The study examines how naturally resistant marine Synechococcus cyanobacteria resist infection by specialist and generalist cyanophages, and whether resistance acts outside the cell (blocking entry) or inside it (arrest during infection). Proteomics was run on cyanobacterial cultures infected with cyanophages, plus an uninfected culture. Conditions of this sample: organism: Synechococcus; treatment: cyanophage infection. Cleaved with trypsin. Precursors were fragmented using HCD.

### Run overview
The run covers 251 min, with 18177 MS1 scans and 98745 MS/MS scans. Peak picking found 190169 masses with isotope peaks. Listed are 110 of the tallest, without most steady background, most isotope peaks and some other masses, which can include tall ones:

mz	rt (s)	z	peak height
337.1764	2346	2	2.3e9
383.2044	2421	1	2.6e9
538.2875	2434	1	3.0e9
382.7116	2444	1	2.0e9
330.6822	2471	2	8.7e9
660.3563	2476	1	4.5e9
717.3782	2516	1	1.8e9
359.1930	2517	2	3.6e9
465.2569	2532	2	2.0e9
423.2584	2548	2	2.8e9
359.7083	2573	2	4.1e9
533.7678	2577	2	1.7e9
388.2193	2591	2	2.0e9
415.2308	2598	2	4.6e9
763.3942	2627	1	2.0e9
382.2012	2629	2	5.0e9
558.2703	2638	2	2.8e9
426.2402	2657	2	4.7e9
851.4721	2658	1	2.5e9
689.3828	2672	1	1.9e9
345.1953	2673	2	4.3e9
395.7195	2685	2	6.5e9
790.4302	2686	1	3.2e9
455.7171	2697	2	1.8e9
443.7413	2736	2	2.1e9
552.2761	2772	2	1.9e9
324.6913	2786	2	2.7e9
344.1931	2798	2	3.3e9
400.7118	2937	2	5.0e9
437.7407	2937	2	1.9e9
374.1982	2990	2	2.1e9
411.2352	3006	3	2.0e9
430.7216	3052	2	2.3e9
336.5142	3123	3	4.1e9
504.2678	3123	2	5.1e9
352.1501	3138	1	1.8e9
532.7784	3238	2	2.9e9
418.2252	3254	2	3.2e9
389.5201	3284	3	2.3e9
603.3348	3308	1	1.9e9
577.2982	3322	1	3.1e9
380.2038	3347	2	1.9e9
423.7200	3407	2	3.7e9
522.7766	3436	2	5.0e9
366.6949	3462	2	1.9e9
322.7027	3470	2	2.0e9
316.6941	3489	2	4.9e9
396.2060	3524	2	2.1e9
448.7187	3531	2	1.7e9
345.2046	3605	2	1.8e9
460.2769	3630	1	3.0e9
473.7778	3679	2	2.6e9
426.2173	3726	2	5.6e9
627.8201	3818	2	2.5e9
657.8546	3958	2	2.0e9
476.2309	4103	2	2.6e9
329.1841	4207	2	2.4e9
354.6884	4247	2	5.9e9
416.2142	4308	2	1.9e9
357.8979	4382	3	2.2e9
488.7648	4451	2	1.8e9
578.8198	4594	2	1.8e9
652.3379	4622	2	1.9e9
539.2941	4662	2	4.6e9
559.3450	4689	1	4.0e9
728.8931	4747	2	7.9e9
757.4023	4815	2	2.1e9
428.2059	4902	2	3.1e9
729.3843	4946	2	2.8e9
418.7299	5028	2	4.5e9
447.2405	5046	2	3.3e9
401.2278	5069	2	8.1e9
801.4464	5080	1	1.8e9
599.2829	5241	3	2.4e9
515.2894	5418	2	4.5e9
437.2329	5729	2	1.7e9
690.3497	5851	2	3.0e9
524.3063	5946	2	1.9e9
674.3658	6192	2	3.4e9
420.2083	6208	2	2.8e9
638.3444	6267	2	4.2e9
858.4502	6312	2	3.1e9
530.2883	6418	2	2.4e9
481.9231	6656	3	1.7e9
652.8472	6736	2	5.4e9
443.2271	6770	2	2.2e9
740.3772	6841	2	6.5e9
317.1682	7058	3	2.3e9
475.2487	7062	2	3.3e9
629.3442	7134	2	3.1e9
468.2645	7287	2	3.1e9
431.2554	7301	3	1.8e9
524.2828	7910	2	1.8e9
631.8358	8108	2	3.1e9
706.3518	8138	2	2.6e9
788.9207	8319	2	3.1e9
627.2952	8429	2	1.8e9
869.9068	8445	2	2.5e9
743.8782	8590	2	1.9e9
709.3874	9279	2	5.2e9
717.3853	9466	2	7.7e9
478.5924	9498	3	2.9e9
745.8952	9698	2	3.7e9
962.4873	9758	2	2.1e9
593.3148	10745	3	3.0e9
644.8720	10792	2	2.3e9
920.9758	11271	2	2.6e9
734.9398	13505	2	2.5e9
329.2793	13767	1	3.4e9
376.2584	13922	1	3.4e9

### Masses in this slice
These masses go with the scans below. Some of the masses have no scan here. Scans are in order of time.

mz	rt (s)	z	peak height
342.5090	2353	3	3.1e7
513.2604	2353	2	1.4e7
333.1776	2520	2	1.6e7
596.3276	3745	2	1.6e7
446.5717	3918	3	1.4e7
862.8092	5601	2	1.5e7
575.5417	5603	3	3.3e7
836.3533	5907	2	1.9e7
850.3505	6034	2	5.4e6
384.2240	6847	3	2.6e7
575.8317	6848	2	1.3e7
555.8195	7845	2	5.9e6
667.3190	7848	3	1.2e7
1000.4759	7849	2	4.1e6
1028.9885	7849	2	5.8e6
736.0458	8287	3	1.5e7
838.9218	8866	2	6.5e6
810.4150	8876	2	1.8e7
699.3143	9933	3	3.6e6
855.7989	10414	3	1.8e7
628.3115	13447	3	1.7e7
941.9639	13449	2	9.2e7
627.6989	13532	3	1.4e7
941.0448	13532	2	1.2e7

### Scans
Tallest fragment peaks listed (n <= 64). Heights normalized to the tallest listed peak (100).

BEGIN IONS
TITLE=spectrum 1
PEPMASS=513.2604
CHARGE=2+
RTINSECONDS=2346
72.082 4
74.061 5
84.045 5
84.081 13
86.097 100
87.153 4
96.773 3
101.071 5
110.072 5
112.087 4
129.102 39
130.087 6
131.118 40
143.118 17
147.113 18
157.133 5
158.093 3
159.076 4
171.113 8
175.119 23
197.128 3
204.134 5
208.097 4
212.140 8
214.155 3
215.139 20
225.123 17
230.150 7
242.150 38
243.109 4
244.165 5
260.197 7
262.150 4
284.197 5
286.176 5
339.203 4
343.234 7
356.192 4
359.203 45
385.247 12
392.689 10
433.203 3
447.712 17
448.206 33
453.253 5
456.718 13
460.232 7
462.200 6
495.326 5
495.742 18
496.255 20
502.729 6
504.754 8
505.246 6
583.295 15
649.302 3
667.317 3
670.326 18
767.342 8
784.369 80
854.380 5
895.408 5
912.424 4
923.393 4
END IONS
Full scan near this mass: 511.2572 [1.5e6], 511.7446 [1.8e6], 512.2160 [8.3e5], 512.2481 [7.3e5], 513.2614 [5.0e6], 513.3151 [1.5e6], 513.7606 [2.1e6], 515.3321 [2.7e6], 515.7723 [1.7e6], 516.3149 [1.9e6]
Explained peaks: 175.119 (y1 +R), 262.150 (y2 +S), 359.203 (y3 +P), 583.295 (y5 +SH), 670.326 (y6 +S), 784.369 (y7 +N), 392.689 (y7++), 912.424 (y8 +Q), 456.718 (y8++), 242.150 (b2 +LQ), 356.192 (b3 +N), 667.317 (b6 +SSH), 158.093 (y1-NH3), 767.342 (y7-NH3), 895.408 (y8-NH3), 447.712 (y8-H2O++), 448.206 (y8-NH3++), 225.123 (b2-NH3), 649.302 (b6-H2O), 214.155 (a2), 243.109 (internal QN), 84.045 (Imm-Q-NH3), 86.097 (Imm-L/I), 101.071 (Imm-Q), 110.072 (Imm-H), 112.087 (Imm-R-NH3)
Top hit: LQNSSHPSR
Assignment confidence: firm

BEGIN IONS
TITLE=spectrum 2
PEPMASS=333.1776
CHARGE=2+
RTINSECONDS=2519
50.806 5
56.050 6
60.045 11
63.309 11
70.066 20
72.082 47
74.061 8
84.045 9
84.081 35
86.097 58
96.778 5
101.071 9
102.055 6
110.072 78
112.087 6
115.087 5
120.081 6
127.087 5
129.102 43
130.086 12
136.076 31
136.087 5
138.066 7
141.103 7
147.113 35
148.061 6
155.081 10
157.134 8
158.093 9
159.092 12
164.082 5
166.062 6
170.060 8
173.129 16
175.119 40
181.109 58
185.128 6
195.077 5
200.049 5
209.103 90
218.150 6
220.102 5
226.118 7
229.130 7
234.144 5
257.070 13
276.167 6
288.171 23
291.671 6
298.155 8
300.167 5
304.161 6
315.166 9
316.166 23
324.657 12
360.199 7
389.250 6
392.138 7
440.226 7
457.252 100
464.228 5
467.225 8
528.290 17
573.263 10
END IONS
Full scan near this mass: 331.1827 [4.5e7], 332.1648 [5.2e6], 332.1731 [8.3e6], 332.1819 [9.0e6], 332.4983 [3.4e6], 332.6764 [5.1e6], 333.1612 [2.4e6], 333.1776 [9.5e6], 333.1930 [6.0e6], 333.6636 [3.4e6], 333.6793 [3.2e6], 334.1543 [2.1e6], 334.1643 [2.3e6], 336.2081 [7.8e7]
Explained peaks: 175.119 (y1 +R), 360.199 (y4 +GAG), 457.252 (y5 +P), 229.130 (y5++), 528.290 (y6 +A), 209.103 (b2 +HA), 158.093 (y1-NH3), 440.226 (y5-NH3), 181.109 (a2), 127.087 (internal PG-CO), 155.081 (internal PG), 226.118 (internal APG), 70.066 (Imm-P), 110.072 (Imm-H), 112.087 (Imm-R-NH3)
Top hit: HAPGAGR
Assignment confidence: good

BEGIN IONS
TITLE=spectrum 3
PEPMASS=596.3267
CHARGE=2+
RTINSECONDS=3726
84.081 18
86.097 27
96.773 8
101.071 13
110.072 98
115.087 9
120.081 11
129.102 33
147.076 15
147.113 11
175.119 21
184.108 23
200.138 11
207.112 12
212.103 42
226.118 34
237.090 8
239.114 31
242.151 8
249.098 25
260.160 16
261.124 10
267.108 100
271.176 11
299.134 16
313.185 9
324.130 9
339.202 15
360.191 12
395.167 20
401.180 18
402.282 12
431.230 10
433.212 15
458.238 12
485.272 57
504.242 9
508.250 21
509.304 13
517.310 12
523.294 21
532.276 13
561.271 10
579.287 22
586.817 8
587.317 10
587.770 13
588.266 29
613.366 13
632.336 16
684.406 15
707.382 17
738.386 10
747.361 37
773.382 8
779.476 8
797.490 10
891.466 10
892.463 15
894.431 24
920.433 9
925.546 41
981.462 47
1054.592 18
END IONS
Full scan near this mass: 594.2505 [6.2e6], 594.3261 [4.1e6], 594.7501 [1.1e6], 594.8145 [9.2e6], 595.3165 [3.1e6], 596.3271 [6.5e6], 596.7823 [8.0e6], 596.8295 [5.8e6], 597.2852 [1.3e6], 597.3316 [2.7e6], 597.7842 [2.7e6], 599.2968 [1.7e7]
Explained peaks: 147.076 (y1 +Q), 260.160 (y2 +L), 485.272 (y4 +PQ), 613.366 (y5 +K), 684.406 (y6 +A), 797.490 (y7 +I), 925.546 (y9 +GA), 1054.592 (y10 +E), 267.108 (b2 +HE), 324.130 (b3 +G), 395.167 (b4 +A), 508.250 (b5 +I), 579.287 (b6 +A), 707.382 (b7 +K), 523.294 (b10++ +PQL), 242.151 (y2-H2O), 249.098 (b2-H2O), 458.238 (b9-NH3++), 239.114 (a2), 587.317 (prec-H2O++), 200.138 (internal AK), 226.118 (internal PQ), 313.185 (internal GAIA), 339.202 (internal PQL), 84.081 (Imm-K-NH3), 86.097 (Imm-L/I), 101.071 (Imm-Q), 110.072 (Imm-H)
Top hit: HEGAIAKPQLQ
Assignment confidence: firm

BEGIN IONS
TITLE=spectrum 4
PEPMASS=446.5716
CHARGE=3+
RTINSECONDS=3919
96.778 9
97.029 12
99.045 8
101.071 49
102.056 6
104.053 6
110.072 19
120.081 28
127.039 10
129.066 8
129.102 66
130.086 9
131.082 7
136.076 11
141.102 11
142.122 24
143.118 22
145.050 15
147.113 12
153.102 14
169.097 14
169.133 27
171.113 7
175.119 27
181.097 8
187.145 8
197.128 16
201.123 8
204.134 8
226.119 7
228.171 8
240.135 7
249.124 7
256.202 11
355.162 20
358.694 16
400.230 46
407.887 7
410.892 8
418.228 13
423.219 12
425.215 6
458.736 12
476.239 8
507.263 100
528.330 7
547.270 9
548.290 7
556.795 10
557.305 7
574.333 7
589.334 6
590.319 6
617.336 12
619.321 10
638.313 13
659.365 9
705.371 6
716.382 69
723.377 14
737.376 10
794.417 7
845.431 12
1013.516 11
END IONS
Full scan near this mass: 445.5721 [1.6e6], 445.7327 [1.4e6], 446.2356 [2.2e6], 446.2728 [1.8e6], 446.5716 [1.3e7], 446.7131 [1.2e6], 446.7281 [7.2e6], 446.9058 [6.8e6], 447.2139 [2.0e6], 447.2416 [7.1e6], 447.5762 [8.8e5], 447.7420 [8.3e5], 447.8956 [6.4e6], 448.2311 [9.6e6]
Explained peaks: 175.119 (y1 +R), 400.230 (y4 +PGA), 528.330 (y5 +K), 659.365 (y6 +M), 845.431 (y8 +AD), 423.219 (y8++), 458.736 (y9++ +A), 1013.516 (y10 +P), 507.263 (y10++), 556.795 (y11++ +V), 129.066 (b1 +(+57.02)-A), 226.119 (b2 +P), 548.290 (y11-NH3++), 101.071 (a1), 240.135 (internal PAA), 355.162 (internal PAAD), 104.053 (Imm-M)
Top hit: (+57.02)-APVPAADMKPGAR
Assignment confidence: fair

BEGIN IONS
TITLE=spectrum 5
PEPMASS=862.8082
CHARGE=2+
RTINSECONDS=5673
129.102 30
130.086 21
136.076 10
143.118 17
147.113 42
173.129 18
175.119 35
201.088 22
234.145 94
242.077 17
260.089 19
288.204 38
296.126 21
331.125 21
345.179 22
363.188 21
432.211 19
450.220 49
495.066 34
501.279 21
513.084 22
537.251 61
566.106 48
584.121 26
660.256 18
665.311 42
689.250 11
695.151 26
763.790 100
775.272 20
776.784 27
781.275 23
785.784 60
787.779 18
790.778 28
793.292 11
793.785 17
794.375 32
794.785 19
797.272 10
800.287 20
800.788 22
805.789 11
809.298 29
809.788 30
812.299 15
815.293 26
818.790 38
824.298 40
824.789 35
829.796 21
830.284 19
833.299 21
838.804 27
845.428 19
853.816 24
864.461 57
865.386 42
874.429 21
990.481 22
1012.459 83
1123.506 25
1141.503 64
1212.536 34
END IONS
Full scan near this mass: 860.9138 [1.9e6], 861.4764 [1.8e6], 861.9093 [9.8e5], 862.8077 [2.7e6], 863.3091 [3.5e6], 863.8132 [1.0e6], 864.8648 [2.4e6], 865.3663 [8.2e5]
Explained peaks: 147.113 (y1 +K), 234.145 (y2 +S), 363.188 (y3 +E), 450.220 (y4 +S), 537.251 (y5 +S), 665.311 (y6 +Q), 865.386 (y8 +AE), 1012.459 (y9 +F), 1141.503 (y10 +E), 1212.536 (y11 +A), 260.089 (b3 +DSG), 331.125 (b4 +A), 513.084 (b5 +E(+52.91)), 584.121 (b6 +A), 129.102 (y1-H2O), 130.086 (y1-NH3), 345.179 (y3-H2O), 432.211 (y4-H2O), 242.077 (b3-H2O), 495.066 (b5-H2O), 566.106 (b6-H2O), 695.151 (b7-H2O), 201.088 (internal AE)
Top hit: DSGAEAEFAEQSSESK with an iron(III) ion in place of three protons (+52.911 Da); the site is not settled
Assignment confidence: good

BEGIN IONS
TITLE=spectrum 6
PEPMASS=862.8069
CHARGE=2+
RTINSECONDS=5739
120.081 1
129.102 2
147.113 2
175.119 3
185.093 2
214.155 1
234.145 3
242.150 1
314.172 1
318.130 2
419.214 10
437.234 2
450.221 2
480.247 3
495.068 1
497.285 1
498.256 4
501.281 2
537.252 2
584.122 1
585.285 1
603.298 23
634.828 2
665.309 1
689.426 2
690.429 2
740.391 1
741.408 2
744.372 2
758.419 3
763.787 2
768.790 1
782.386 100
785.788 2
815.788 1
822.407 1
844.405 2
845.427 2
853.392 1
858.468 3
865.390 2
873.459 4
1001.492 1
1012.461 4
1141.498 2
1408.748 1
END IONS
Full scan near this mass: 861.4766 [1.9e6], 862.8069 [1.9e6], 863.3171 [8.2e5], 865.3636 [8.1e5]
Explained peaks: 147.113 (y1 +K), 234.145 (y2 +S), 450.221 (y4 +SE), 537.252 (y5 +S), 665.309 (y6 +Q), 865.390 (y8 +AE), 1012.461 (y9 +F), 1141.498 (y10 +E), 584.122 (b6), 129.102 (y1-H2O), 495.068 (b5-H2O), 120.081 (Imm-F)
Top hit: DSGAEAEFAEQSSESK with an iron(III) ion in place of three protons (+52.911 Da) (unlocalised)
Assignment confidence: tentative

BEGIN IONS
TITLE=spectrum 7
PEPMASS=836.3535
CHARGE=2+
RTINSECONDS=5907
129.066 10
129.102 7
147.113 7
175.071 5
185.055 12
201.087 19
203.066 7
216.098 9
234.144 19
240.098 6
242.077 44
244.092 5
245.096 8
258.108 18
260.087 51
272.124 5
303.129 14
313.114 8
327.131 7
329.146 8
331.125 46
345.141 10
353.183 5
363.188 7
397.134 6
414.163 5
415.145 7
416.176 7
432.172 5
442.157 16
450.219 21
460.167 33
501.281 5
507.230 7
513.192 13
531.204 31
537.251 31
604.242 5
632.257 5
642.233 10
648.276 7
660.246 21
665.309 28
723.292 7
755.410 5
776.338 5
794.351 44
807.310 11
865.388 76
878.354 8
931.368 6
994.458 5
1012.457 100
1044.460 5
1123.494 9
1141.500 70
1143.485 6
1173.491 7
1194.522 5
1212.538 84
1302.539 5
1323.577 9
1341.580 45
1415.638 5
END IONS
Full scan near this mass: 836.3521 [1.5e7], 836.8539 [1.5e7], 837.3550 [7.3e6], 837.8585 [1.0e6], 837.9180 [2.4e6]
Relative to scan 5, the neutral mass is about 52.91 Da lighter. Shared peaks include scan 5's y3, y4, y5, y6, y8, y9, y10 and y11. Moved by the same mass: scan 5's b5 to 460.167, b6 to 531.204.
Explained peaks: 147.113 (y1 +K), 234.144 (y2 +S), 363.188 (y3 +E), 450.219 (y4 +S), 537.251 (y5 +S), 665.309 (y6 +Q), 794.351 (y7 +E), 865.388 (y8 +A), 1012.457 (y9 +F), 1141.500 (y10 +E), 1212.538 (y11 +A), 1341.580 (y12 +E), 203.066 (b2 +DS), 260.087 (b3 +G), 331.125 (b4 +A), 460.167 (b5 +E), 531.204 (b6 +A), 660.246 (b7 +E), 807.310 (b8 +F), 878.354 (b9 +A), 129.102 (y1-H2O), 648.276 (y6-NH3), 776.338 (y7-H2O), 1123.494 (y10-H2O), 1194.522 (y11-H2O), 1323.577 (y12-H2O), 185.055 (b2-H2O), 242.077 (b3-H2O), 313.114 (b4-H2O), 442.157 (b5-H2O), 513.192 (b6-H2O), 642.233 (b7-H2O), 175.071 (a2), 303.129 (a4), 432.172 (a5), 129.066 (internal GA), 201.087 (internal AE), 216.098 (internal QS), 240.098 (internal EQ-H2O), 258.108 (internal EQ), 272.124 (internal AEA), 327.131 (internal EQS-H2O), 329.146 (internal AEQ), 345.141 (internal EQS), 416.176 (internal AEQS)
Top hit: DSGAEAEFAEQSSESK
Assignment confidence: firm

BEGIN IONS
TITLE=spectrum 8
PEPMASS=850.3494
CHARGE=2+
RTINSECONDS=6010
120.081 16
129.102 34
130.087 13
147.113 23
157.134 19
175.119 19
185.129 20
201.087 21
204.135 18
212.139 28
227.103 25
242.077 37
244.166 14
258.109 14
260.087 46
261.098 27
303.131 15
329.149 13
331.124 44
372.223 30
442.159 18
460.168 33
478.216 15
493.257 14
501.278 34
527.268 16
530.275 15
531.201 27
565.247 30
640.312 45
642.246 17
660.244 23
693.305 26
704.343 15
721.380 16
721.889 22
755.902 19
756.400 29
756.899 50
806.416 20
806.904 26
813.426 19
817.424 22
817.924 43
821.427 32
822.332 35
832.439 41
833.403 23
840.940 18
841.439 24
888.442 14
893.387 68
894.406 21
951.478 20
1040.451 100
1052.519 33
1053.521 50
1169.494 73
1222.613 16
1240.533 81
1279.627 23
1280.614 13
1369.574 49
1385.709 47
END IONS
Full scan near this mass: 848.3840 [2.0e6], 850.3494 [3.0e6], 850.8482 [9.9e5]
Explained peaks: 147.113 (y1 +K), 478.216 (y4 +S(+27.99)ES), 565.247 (y5 +S), 693.305 (y6 +Q), 893.387 (y8 +AE), 1040.451 (y9 +F), 1169.494 (y10 +E), 1240.533 (y11 +A), 1369.574 (y12 +E), 260.087 (b3 +DSG), 331.124 (b4 +A), 460.168 (b5 +E), 531.201 (b6 +A), 660.244 (b7 +E), 129.102 (y1-H2O), 130.087 (y1-NH3), 242.077 (b3-H2O), 442.159 (b5-H2O), 303.131 (a4), 201.087 (internal AE), 258.109 (internal EQ), 120.081 (Imm-F)
Top hit: DSGAEAEFAEQSS(+27.99)ESK
Assignment confidence: tentative
Alternatives: DSGAEAEFAEQSSES(+27.99)K (tentative)
The site of the modification is ambiguous.

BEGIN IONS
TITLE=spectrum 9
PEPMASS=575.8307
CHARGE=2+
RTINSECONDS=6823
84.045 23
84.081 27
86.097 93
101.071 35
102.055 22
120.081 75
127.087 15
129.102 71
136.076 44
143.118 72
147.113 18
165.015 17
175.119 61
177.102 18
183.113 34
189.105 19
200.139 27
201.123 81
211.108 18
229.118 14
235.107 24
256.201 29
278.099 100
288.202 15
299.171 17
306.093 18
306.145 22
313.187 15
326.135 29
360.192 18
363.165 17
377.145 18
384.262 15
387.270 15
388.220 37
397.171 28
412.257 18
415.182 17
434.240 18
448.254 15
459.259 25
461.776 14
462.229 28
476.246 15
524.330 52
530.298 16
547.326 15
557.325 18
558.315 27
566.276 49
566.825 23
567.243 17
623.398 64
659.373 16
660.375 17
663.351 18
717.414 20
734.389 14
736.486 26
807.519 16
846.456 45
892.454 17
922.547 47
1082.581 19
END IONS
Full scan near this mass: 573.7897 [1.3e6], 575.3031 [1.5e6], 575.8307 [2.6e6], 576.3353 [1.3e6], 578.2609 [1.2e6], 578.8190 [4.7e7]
Explained peaks: 175.119 (y1 +R), 288.202 (y2 +I), 387.270 (y3 +V), 524.330 (y4 +H), 623.398 (y5 +V), 736.486 (y6 +I), 807.519 (y7 +A), 922.547 (y8 +D), 461.776 (y8++), 229.118 (b2 +EV), 415.182 (b4 +DA), 211.108 (b2-H2O), 326.135 (b3-H2O), 397.171 (b4-H2O), 102.055 (a1), 201.123 (a2), 566.825 (prec-H2O++), 84.045 (Imm-E-H2O), 86.097 (Imm-L/I)
Top hit: EVDAIVHVIR
Assignment confidence: firm

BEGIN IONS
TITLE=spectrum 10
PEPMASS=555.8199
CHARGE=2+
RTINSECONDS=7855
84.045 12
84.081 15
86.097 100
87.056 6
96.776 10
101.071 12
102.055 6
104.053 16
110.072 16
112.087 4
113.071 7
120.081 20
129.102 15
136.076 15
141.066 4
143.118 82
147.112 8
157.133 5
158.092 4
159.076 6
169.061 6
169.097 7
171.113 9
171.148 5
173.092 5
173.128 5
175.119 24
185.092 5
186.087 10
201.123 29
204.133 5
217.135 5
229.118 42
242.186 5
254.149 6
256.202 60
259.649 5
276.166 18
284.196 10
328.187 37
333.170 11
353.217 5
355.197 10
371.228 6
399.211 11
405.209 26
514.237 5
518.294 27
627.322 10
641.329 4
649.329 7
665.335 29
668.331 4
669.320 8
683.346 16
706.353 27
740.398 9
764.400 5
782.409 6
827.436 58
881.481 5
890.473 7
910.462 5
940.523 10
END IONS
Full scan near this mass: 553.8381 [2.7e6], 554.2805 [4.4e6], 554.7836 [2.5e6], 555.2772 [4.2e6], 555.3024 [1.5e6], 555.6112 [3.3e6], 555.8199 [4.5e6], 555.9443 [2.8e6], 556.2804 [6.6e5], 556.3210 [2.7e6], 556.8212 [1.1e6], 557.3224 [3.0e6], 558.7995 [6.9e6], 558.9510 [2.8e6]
Explained peaks: 175.119 (y1 +R), 399.211 (y3 +SH), 514.237 (y4 +D), 627.322 (y5 +L), 740.398 (y6 +L), 827.436 (y7 +S), 940.523 (y8 +L), 171.113 (b1 +(+57.02)-L), 284.196 (b2 +L), 371.228 (b3 +S), 158.092 (y1-NH3), 353.217 (b3-H2O), 143.118 (a1), 256.202 (a2), 173.128 (internal LS-CO), 201.123 (internal LS), 229.118 (internal LD), 86.097 (Imm-L/I), 110.072 (Imm-H), 112.087 (Imm-R-NH3)
Top hit: (+57.02)-LLSLLDSHR
Assignment confidence: good

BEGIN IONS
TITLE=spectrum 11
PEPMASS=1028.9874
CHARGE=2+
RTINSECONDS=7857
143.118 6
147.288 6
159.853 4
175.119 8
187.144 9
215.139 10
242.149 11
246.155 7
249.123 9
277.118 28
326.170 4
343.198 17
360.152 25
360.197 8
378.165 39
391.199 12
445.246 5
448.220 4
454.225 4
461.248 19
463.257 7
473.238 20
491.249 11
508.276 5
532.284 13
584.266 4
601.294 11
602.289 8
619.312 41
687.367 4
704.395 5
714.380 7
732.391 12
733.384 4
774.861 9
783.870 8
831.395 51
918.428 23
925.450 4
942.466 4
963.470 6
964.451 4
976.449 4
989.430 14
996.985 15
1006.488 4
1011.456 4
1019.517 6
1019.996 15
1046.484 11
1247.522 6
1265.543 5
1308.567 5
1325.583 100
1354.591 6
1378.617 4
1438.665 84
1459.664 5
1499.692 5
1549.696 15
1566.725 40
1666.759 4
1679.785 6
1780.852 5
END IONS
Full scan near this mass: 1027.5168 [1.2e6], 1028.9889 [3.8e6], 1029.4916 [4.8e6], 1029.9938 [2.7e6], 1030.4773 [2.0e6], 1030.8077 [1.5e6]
Explained peaks: none
Top hit: none found

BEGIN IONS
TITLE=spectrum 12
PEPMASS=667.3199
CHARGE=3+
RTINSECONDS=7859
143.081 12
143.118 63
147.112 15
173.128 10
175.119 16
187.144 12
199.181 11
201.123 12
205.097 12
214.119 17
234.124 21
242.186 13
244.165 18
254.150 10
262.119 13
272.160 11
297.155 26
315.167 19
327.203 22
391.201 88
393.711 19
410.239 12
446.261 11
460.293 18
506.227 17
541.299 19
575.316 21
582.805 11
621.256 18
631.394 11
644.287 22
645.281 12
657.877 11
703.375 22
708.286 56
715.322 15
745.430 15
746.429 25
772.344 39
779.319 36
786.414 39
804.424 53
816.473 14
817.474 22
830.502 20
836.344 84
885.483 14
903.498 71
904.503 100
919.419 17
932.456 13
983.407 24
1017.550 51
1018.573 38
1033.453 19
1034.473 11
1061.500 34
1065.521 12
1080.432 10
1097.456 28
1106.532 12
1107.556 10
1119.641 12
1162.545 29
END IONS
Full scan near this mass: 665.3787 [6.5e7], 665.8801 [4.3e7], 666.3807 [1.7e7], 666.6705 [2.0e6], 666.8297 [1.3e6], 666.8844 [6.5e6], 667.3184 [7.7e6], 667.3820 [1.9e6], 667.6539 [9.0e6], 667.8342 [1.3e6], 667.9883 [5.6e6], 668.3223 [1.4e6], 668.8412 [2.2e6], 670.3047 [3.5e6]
Explained peaks: 147.112 (y1 +K), 391.201 (y3 +PM(+15.99)), 506.227 (y4 +D), 621.256 (y5 +D), 708.286 (y6 +S), 779.319 (y7 +A), 836.344 (y8 +G), 983.407 (y9 +F), 1097.456 (y10 +N), 460.293 (b4), 575.316 (b5 +D), 703.375 (b6 +Q), 804.424 (b7 +T), 903.498 (b8 +V), 582.805 (b10++ +NF), 327.203 (y3-CH4SO), 644.287 (y6-CH4SO), 715.322 (y7-CH4SO), 772.344 (y8-CH4SO), 919.419 (y9-CH4SO), 1033.453 (y10-CH4SO), 1080.432 (y10-NH3), 786.414 (b7-H2O), 393.711 (b7-H2O++), 885.483 (b8-H2O), 173.128 (internal TV-CO), 201.123 (internal TV), 205.097 (internal FG), 214.119 (internal VN), 234.124 (internal NF-CO), 262.119 (internal NF), 297.155 (internal TVN-H2O), 315.167 (internal TVN)
Top hit: KAFIDQTVNFGASDDPM(+15.99)K
Assignment confidence: firm

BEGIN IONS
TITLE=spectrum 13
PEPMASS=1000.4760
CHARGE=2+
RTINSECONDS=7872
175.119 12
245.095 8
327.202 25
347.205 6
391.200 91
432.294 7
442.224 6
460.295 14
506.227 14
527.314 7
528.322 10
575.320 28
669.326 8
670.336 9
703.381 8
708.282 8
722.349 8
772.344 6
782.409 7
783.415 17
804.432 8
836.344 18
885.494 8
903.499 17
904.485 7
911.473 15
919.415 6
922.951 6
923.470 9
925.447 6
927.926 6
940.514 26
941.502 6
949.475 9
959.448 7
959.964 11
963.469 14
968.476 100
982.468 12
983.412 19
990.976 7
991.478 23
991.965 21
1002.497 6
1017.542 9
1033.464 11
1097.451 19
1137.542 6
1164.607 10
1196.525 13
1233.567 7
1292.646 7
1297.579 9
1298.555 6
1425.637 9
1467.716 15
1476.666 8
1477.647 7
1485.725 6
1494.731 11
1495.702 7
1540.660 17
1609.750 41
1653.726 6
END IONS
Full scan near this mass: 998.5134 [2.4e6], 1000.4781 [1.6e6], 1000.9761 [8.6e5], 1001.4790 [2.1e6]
Same neutral mass as scan 12, in a different charge state and at about the same time. Shared peaks include scan 12's b7, b8, y3, y4, y6, y8, y9 and y10.
Explained peaks: 391.200 (y3 +PM(+15.99)K), 506.227 (y4 +D), 708.282 (y6 +SD), 836.344 (y8 +GA), 983.412 (y9 +F), 1097.451 (y10 +N), 1196.525 (y11 +V), 1297.579 (y12 +T), 1425.637 (y13 +Q), 1540.660 (y14 +D), 1653.726 (y15 +I), 347.205 (b3 +KAF), 460.295 (b4 +I), 575.320 (b5 +D), 703.381 (b6 +Q), 804.432 (b7 +T), 903.499 (b8 +V), 1017.542 (b9 +N), 1164.607 (b10 +F), 1292.646 (b12 +GA), 1494.731 (b14 +SD), 1609.750 (b15 +D), 327.202 (y3-CH4SO), 772.344 (y8-CH4SO), 919.415 (y9-CH4SO), 1033.464 (y10-CH4SO), 1476.666 (y14-CH4SO), 927.926 (y17-NH3++), 885.494 (b8-H2O), 968.476 (prec-CH4SO++), 991.478 (prec-H2O++), 991.965 (prec-NH3++), 245.095 (internal PM(+15.99))
Top hit: KAFIDQTVNFGASDDPM(+15.99)K
Assignment confidence: firm

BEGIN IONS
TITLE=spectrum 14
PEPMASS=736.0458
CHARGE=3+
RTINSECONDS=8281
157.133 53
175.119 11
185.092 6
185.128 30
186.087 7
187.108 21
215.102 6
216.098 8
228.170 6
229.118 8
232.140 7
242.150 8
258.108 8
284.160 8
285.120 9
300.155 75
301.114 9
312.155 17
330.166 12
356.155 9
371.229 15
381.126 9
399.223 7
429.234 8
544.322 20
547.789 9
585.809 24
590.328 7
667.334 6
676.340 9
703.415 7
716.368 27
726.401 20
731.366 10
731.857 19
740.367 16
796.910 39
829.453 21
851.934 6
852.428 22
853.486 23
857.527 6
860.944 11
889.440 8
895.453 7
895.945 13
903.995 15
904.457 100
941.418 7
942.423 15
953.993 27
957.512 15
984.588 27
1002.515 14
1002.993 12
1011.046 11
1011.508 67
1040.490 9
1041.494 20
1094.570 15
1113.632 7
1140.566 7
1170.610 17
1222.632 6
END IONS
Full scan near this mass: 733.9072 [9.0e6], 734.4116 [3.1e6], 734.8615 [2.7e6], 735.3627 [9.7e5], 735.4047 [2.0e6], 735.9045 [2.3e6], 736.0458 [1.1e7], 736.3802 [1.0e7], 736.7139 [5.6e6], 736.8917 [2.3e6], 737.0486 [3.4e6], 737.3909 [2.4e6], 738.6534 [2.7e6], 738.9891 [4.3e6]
Explained peaks: 175.119 (y1 +R), 232.140 (y2 +G), 544.322 (y5 +AQL), 716.368 (y7 +GD), 829.453 (y8 +L), 957.512 (y9 +Q), 1094.570 (y10 +H), 547.789 (y10++), 1222.632 (y11 +Q), 676.340 (y12++ +E), 740.367 (y13++ +Q), 796.910 (y14++ +L), 860.944 (y15++ +Q), 904.457 (y16++ +S), 953.993 (y17++ +V), 1011.508 (y18++ +D), 185.128 (b2 +AL), 300.155 (b3 +D), 399.223 (b4 +V), 667.334 (y12-H2O++), 731.366 (y13-H2O++), 731.857 (y13-NH3++), 851.934 (y15-H2O++), 852.428 (y15-NH3++), 895.453 (y16-H2O++), 895.945 (y16-NH3++), 1002.993 (y18-NH3++), 157.133 (a2), 371.229 (a4), 187.108 (internal VS), 215.102 (internal DV), 216.098 (internal SQ), 229.118 (internal LD), 242.150 (internal QL), 258.108 (internal QE)
Top hit: ALDVSQLQEQHQLGDAQLGR
Assignment confidence: firm

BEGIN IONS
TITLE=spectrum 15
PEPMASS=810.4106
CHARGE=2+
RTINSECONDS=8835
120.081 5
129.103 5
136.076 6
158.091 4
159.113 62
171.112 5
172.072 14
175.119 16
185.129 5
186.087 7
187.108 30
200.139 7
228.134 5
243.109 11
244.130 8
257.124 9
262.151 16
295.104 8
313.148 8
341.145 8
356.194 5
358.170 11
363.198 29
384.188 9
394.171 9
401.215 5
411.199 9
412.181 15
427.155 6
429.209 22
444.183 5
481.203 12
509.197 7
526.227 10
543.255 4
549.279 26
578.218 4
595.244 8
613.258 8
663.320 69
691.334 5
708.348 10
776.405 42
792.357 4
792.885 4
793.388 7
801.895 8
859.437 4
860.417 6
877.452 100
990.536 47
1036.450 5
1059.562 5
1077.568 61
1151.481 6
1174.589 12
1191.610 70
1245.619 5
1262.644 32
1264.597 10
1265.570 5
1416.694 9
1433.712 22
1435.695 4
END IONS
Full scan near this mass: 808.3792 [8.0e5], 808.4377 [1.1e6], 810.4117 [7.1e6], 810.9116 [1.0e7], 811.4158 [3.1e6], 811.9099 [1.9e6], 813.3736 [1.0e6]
Explained peaks: 175.119 (y1 +R), 262.151 (y2 +S), 363.198 (y3 +T), 549.279 (y4 +W), 663.320 (y5 +N), 776.405 (y6 +I), 877.452 (y7 +T), 990.536 (y8 +L), 1077.568 (y9 +S), 1191.610 (y10 +N), 1262.644 (y11 +A), 1433.712 (y13 +GN), 187.108 (b2 +SV), 244.130 (b3 +G), 358.170 (b4 +N), 429.209 (b5 +A), 543.255 (b6 +N), 158.091 (y1-NH3), 859.437 (y7-H2O), 1059.562 (y9-H2O), 1174.589 (y10-NH3), 1245.619 (y11-NH3), 1416.694 (y13-NH3), 708.348 (y13-H2O++), 341.145 (b4-NH3), 411.199 (b5-H2O), 412.181 (b5-NH3), 526.227 (b6-NH3), 613.258 (b7-NH3), 159.113 (a2), 401.215 (a5), 801.895 (prec-NH3++), 172.072 (internal GN), 186.087 (internal NA), 200.139 (internal IN-CO), 228.134 (internal IN), 243.109 (internal GNA)
Top hit: SVGNANSLTINWTSR
Assignment confidence: firm

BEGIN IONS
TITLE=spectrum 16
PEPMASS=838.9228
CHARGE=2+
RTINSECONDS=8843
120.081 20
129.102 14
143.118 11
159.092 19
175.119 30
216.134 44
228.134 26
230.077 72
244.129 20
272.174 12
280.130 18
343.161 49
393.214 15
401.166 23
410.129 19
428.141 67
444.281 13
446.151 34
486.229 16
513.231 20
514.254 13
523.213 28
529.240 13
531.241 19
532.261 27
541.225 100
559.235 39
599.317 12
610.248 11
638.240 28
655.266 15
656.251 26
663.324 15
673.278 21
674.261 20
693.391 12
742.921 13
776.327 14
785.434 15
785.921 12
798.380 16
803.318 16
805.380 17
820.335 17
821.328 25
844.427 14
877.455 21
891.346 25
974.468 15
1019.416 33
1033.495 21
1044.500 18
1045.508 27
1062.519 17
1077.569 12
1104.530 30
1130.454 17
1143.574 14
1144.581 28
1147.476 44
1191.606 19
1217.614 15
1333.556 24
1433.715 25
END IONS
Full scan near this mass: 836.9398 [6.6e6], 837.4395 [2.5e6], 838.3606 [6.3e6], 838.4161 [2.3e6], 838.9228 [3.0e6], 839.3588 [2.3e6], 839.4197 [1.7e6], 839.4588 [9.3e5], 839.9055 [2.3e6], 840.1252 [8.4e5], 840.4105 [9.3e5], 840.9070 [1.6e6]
Explained peaks: 175.119 (y1 +R), 663.324 (y5), 877.455 (y7 +TI), 1077.569 (y9 +SL), 1191.606 (y10 +N), 1433.715 (y13 +GNA), 244.129 (b2 +(+57.02)-SV), 486.229 (b5 +GNA), 216.134 (a2), 159.092 (Imm-W)
Top hit: (+57.02)-SVGNANSLTINWTSR
Assignment confidence: speculative

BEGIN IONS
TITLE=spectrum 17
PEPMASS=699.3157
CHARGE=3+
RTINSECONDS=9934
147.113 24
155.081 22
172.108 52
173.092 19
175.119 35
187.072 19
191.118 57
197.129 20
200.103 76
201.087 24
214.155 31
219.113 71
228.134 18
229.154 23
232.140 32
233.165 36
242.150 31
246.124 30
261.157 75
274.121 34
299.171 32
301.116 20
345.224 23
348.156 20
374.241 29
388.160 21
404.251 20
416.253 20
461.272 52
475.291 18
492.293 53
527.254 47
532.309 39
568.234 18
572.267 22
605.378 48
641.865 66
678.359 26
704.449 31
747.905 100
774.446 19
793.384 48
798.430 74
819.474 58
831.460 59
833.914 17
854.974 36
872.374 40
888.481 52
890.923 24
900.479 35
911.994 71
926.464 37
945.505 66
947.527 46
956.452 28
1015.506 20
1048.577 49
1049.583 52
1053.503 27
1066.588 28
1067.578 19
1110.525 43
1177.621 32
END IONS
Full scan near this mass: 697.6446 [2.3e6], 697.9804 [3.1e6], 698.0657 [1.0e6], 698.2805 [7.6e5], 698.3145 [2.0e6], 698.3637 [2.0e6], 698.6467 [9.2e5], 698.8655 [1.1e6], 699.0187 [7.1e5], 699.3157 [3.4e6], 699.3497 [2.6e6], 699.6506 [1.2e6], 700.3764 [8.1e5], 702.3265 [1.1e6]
Explained peaks: 147.113 (y1 +K), 678.359 (y6), 793.384 (y7 +D), 956.452 (y8 +Y), 1053.503 (y9 +P), 527.254 (y9++), 1110.525 (y10 +G)
Top hit: SSLTGDDFYGPYDAQNFAK
Assignment confidence: good

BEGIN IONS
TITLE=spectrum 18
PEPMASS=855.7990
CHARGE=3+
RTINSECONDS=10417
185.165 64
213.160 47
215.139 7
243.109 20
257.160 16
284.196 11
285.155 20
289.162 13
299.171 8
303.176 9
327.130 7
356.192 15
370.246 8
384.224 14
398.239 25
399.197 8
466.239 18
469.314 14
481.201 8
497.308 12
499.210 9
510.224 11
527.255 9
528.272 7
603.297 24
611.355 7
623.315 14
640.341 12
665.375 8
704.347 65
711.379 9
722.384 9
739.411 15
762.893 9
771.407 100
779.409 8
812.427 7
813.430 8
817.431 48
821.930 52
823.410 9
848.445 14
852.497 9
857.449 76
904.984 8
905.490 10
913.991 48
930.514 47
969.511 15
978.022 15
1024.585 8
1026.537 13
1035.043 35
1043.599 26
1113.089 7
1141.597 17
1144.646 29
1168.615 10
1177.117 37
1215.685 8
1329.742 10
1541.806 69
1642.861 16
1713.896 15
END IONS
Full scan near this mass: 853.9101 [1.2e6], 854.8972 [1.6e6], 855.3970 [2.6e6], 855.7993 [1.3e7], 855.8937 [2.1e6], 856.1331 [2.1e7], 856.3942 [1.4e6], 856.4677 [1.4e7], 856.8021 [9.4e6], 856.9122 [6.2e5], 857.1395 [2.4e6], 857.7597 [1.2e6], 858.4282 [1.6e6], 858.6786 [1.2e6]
Explained peaks: 303.176 (y2 +QR), 466.239 (y3 +Y), 603.297 (y4 +H), 704.347 (y5 +T), 817.431 (y6 +I), 930.514 (y7 +L), 1043.599 (y8 +L), 1144.646 (y9 +T), 1215.685 (y10 +A), 1541.806 (y13 +PDN), 771.407 (y13++), 1642.861 (y14 +T), 821.930 (y14++), 1713.896 (y15 +A), 857.449 (y15++), 913.991 (y16++ +L), 978.022 (y17++ +Q), 1035.043 (y18++ +N), 1113.089 (y20++ +GV), 1141.597 (y21++ +G), 1177.117 (y22++ +A), 213.160 (b2 +IV), 284.196 (b3 +A), 398.239 (b5 +GG), 497.308 (b6 +V), 611.355 (b7 +N), 739.411 (b8 +Q), 852.497 (b9 +L), 1024.585 (b11 +AT), 762.893 (y13-NH3++), 848.445 (y15-H2O++), 904.984 (y16-H2O++), 969.511 (y17-NH3++), 1026.537 (y18-NH3++), 722.384 (b8-NH3), 185.165 (a2), 370.246 (a5), 469.314 (a6), 215.139 (internal TL), 243.109 (internal NQ), 285.155 (internal VAGG), 327.130 (internal PDN), 356.192 (internal NQL), 399.197 (internal GVNQ), 499.210 (internal PDNAT), 905.490 (y16-H2O++ iso1)
Top hit: IVAGGVNQLATPDNATLLITHYQR
Assignment confidence: firm

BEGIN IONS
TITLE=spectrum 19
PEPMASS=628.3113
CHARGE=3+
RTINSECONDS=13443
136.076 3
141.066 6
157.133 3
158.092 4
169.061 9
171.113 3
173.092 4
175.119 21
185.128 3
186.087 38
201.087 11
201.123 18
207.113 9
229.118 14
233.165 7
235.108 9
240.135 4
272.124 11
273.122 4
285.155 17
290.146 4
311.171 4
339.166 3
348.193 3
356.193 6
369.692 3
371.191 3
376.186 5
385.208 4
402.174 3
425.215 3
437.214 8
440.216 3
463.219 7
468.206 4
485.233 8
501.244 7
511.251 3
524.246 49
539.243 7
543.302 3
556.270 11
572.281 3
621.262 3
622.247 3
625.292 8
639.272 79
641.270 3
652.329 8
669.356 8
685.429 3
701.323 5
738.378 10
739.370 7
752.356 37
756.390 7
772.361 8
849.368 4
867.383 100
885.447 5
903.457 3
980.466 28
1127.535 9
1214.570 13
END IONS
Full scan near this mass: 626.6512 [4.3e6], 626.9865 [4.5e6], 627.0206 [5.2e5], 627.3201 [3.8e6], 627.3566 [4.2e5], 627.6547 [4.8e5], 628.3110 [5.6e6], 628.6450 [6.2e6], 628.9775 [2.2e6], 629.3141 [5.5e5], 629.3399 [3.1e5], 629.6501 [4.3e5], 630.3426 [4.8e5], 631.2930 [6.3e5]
Explained peaks: 175.119 (y1 +R), 290.146 (y2 +D), 437.214 (y3 +F), 524.246 (y4 +S), 639.272 (y5 +D), 752.356 (y6 +I), 867.383 (y7 +D), 980.466 (y8 +I), 1127.535 (y9 +F), 1214.570 (y10 +S), 186.087 (b2 +AN), 285.155 (b3 +V), 356.193 (b4 +A), 485.233 (b5 +E), 556.270 (b6 +A), 669.356 (b7 +L), 756.390 (b8 +S), 903.457 (b9 +F), 273.122 (y2-NH3), 621.262 (y5-H2O), 622.247 (y5-NH3), 849.368 (y7-H2O), 169.061 (b2-NH3), 339.166 (b4-NH3), 468.206 (b5-NH3), 539.243 (b6-NH3), 652.329 (b7-NH3), 738.378 (b8-H2O), 885.447 (b9-H2O), 158.092 (a2), 157.133 (internal AL-CO), 171.113 (internal VA), 173.092 (internal AE-CO), 185.128 (internal AL), 201.087 (internal AE), 201.123 (internal LS), 207.113 (internal SF-CO), 229.118 (internal ID), 235.108 (internal SF), 272.124 (internal AEA), 348.193 (internal LSF), 371.191 (internal VAEA), 376.186 (internal FID), 385.208 (internal AEAL), 463.219 (internal SFID)
Top hit: ANVAEALSFIDIDSFDR
Assignment confidence: firm

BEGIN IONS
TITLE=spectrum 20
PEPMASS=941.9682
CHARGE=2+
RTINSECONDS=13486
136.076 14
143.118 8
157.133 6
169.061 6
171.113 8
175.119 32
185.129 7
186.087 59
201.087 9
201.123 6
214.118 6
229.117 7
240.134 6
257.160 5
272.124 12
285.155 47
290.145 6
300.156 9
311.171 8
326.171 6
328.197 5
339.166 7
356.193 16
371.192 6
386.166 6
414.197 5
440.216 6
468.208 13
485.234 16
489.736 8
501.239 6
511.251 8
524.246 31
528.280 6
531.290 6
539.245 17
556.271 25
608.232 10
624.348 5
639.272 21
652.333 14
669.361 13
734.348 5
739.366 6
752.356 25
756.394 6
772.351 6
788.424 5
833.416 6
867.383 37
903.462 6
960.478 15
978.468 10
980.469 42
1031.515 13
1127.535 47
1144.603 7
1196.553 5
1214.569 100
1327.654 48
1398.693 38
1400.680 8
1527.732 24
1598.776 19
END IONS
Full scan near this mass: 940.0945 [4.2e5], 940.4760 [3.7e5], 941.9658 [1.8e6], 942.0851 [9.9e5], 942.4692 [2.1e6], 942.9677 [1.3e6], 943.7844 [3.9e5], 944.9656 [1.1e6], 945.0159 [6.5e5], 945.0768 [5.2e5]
The same neutral mass as scan 19, at another charge. The peaks in common include scan 19's y2, y4, y5, y6, y7, y8, y9 and y10.
Explained peaks: 175.119 (y1 +R), 290.145 (y2 +D), 524.246 (y4 +SF), 639.272 (y5 +D), 752.356 (y6 +I), 867.383 (y7 +D), 980.469 (y8 +I), 1127.535 (y9 +F), 1214.569 (y10 +S), 1327.654 (y11 +L), 1398.693 (y12 +A), 1527.732 (y13 +E), 1598.776 (y14 +A), 186.087 (b2 +AN), 285.155 (b3 +V), 356.193 (b4 +A), 485.234 (b5 +E), 556.271 (b6 +A), 669.361 (b7 +L), 756.394 (b8 +S), 903.462 (b9 +F), 734.348 (y6-H2O), 1196.553 (y10-H2O), 169.061 (b2-NH3), 339.166 (b4-NH3), 468.208 (b5-NH3), 539.245 (b6-NH3), 652.333 (b7-NH3), 739.366 (b8-NH3), 257.160 (a3), 328.197 (a4), 528.280 (a6), 143.118 (internal VA-CO), 157.133 (internal AL-CO), 171.113 (internal VA), 185.129 (internal AL), 201.087 (internal AE), 201.123 (internal LS), 214.118 (internal NV), 229.117 (internal ID), 272.124 (internal AEA), 300.156 (internal VAE), 371.192 (internal VAEA), 414.197 (internal NVAE)
Top hit: ANVAEALSFIDIDSFDR
Assignment confidence: good

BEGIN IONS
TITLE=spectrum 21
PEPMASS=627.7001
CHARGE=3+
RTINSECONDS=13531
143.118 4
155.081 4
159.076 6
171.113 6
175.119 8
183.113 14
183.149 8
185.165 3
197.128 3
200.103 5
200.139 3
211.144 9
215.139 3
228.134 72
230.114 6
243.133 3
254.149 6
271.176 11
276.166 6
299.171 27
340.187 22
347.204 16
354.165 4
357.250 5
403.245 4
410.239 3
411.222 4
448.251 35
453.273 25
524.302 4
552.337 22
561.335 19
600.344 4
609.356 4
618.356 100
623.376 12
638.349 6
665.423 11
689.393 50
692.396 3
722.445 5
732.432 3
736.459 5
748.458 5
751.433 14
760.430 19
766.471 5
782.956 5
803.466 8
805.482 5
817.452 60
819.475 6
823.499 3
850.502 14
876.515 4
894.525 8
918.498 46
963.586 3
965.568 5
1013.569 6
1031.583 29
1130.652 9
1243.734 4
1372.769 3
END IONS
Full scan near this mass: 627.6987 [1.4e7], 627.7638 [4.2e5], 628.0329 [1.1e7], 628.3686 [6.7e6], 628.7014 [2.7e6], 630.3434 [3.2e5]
Explained peaks: 175.119 (y1 +R), 276.166 (y2 +T), 347.204 (y3 +A), 448.251 (y4 +T), 561.335 (y5 +L), 618.356 (y6 +G), 689.393 (y7 +A), 760.430 (y8 +A), 817.452 (y9 +G), 918.498 (y10 +T), 1031.583 (y11 +L), 1130.652 (y12 +V), 1243.734 (y13 +L), 1372.769 (y14 +E), 228.134 (b3 +GAV), 299.171 (b4 +A), 638.349 (b7 +PLE), 751.433 (b8 +L), 850.502 (b9 +V), 963.586 (b10 +L), 600.344 (y6-H2O), 1013.569 (y11-H2O), 782.956 (y16-H2O++), 200.139 (a3), 271.176 (a4), 143.118 (internal AV-CO), 159.076 (internal TG), 171.113 (internal AV), 183.149 (internal PL-CO), 197.128 (internal LT-H2O), 200.103 (internal GAA), 211.144 (internal PL), 215.139 (internal LT), 230.114 (internal TGA), 243.133 (internal LE), 340.187 (internal PLE), 411.222 (internal APLE), 453.273 (internal PLEL), 552.337 (internal PLELV), 665.423 (internal PLELVL)
Top hit: GAVAPLELVLTGAAGLTATR
Assignment confidence: firm

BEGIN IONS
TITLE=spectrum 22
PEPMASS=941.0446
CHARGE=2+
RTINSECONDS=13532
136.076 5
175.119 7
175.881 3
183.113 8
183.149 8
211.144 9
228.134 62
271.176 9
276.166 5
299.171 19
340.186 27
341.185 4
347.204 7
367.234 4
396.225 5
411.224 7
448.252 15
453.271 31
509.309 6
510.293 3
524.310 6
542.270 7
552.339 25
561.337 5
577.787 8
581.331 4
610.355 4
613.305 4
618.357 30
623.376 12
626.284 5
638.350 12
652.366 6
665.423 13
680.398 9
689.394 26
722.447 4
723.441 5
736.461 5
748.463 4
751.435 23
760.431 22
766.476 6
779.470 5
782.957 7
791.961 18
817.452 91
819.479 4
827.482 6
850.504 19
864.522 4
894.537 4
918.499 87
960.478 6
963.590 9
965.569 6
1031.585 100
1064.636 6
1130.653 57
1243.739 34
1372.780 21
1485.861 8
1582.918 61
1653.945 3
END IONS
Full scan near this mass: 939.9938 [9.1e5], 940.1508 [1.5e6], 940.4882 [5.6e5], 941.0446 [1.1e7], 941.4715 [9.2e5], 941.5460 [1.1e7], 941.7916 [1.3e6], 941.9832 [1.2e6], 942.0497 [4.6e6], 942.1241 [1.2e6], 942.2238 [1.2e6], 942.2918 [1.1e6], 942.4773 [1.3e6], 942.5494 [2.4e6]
Same neutral mass as scan 21, in a different charge state and at about the same time. Shared peaks include scan 21's y7, y8, y9, y10, y11, y12, y13 and y14.
Explained peaks: 175.119 (y1 +R), 276.166 (y2 +T), 347.204 (y3 +A), 448.252 (y4 +T), 561.337 (y5 +L), 618.357 (y6 +G), 689.394 (y7 +A), 760.431 (y8 +A), 817.452 (y9 +G), 918.499 (y10 +T), 1031.585 (y11 +L), 1130.653 (y12 +V), 1243.739 (y13 +L), 1372.780 (y14 +E), 1485.861 (y15 +L), 1582.918 (y16 +P), 791.961 (y16++), 1653.945 (y17 +A), 827.482 (y17++), 228.134 (b3 +GAV), 299.171 (b4 +A), 396.225 (b5 +P), 509.309 (b6 +L), 638.350 (b7 +E), 751.435 (b8 +L), 850.504 (b9 +V), 963.590 (b10 +L), 1064.636 (b11 +T), 782.957 (y16-H2O++), 271.176 (a4), 610.355 (a7), 723.441 (a8), 183.149 (internal PL-CO), 211.144 (internal PL), 340.186 (internal PLE), 411.224 (internal APLE), 453.271 (internal PLEL), 552.339 (internal PLELV), 665.423 (internal PLELVL)
Top hit: GAVAPLELVLTGAAGLTATR
Assignment confidence: firm

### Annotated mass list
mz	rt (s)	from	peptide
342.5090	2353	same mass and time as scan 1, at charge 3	LQNSSHPSR
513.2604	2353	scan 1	LQNSSHPSR
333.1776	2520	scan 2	HAPGAGR
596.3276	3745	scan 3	HEGAIAKPQLQ
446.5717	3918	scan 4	(+57.02)-APVPAADMKPGAR (uncertain)
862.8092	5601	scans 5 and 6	DSGAEAEFAEQSSESK with an iron(III) ion in place of three protons (+52.911 Da); the site is not settled
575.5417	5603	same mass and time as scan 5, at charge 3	DSGAEAEFAEQSSESK, carrying an iron(III) ion in place of three protons (+52.911 Da) at an undetermined site
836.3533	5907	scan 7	DSGAEAEFAEQSSESK
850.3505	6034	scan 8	DSGAEAEFAEQSS(+27.99)ESK (site uncertain)
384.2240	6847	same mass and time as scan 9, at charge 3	EVDAIVHVIR
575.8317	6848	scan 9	EVDAIVHVIR
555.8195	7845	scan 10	(+57.02)-LLSLLDSHR
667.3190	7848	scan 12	KAFIDQTVNFGASDDPM(+15.99)K
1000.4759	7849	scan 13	KAFIDQTVNFGASDDPM(+15.99)K
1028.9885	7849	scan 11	no label
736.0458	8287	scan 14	ALDVSQLQEQHQLGDAQLGR
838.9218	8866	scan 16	(+57.02)-SVGNANSLTINWTSR (only a guess)
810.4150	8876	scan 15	SVGNANSLTINWTSR
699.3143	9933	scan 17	SSLTGDDFYGPYDAQNFAK
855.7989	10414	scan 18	IVAGGVNQLATPDNATLLITHYQR
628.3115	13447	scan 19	ANVAEALSFIDIDSFDR
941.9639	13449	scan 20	ANVAEALSFIDIDSFDR
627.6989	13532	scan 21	GAVAPLELVLTGAAGLTATR
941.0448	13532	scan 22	GAVAPLELVLTGAAGLTATR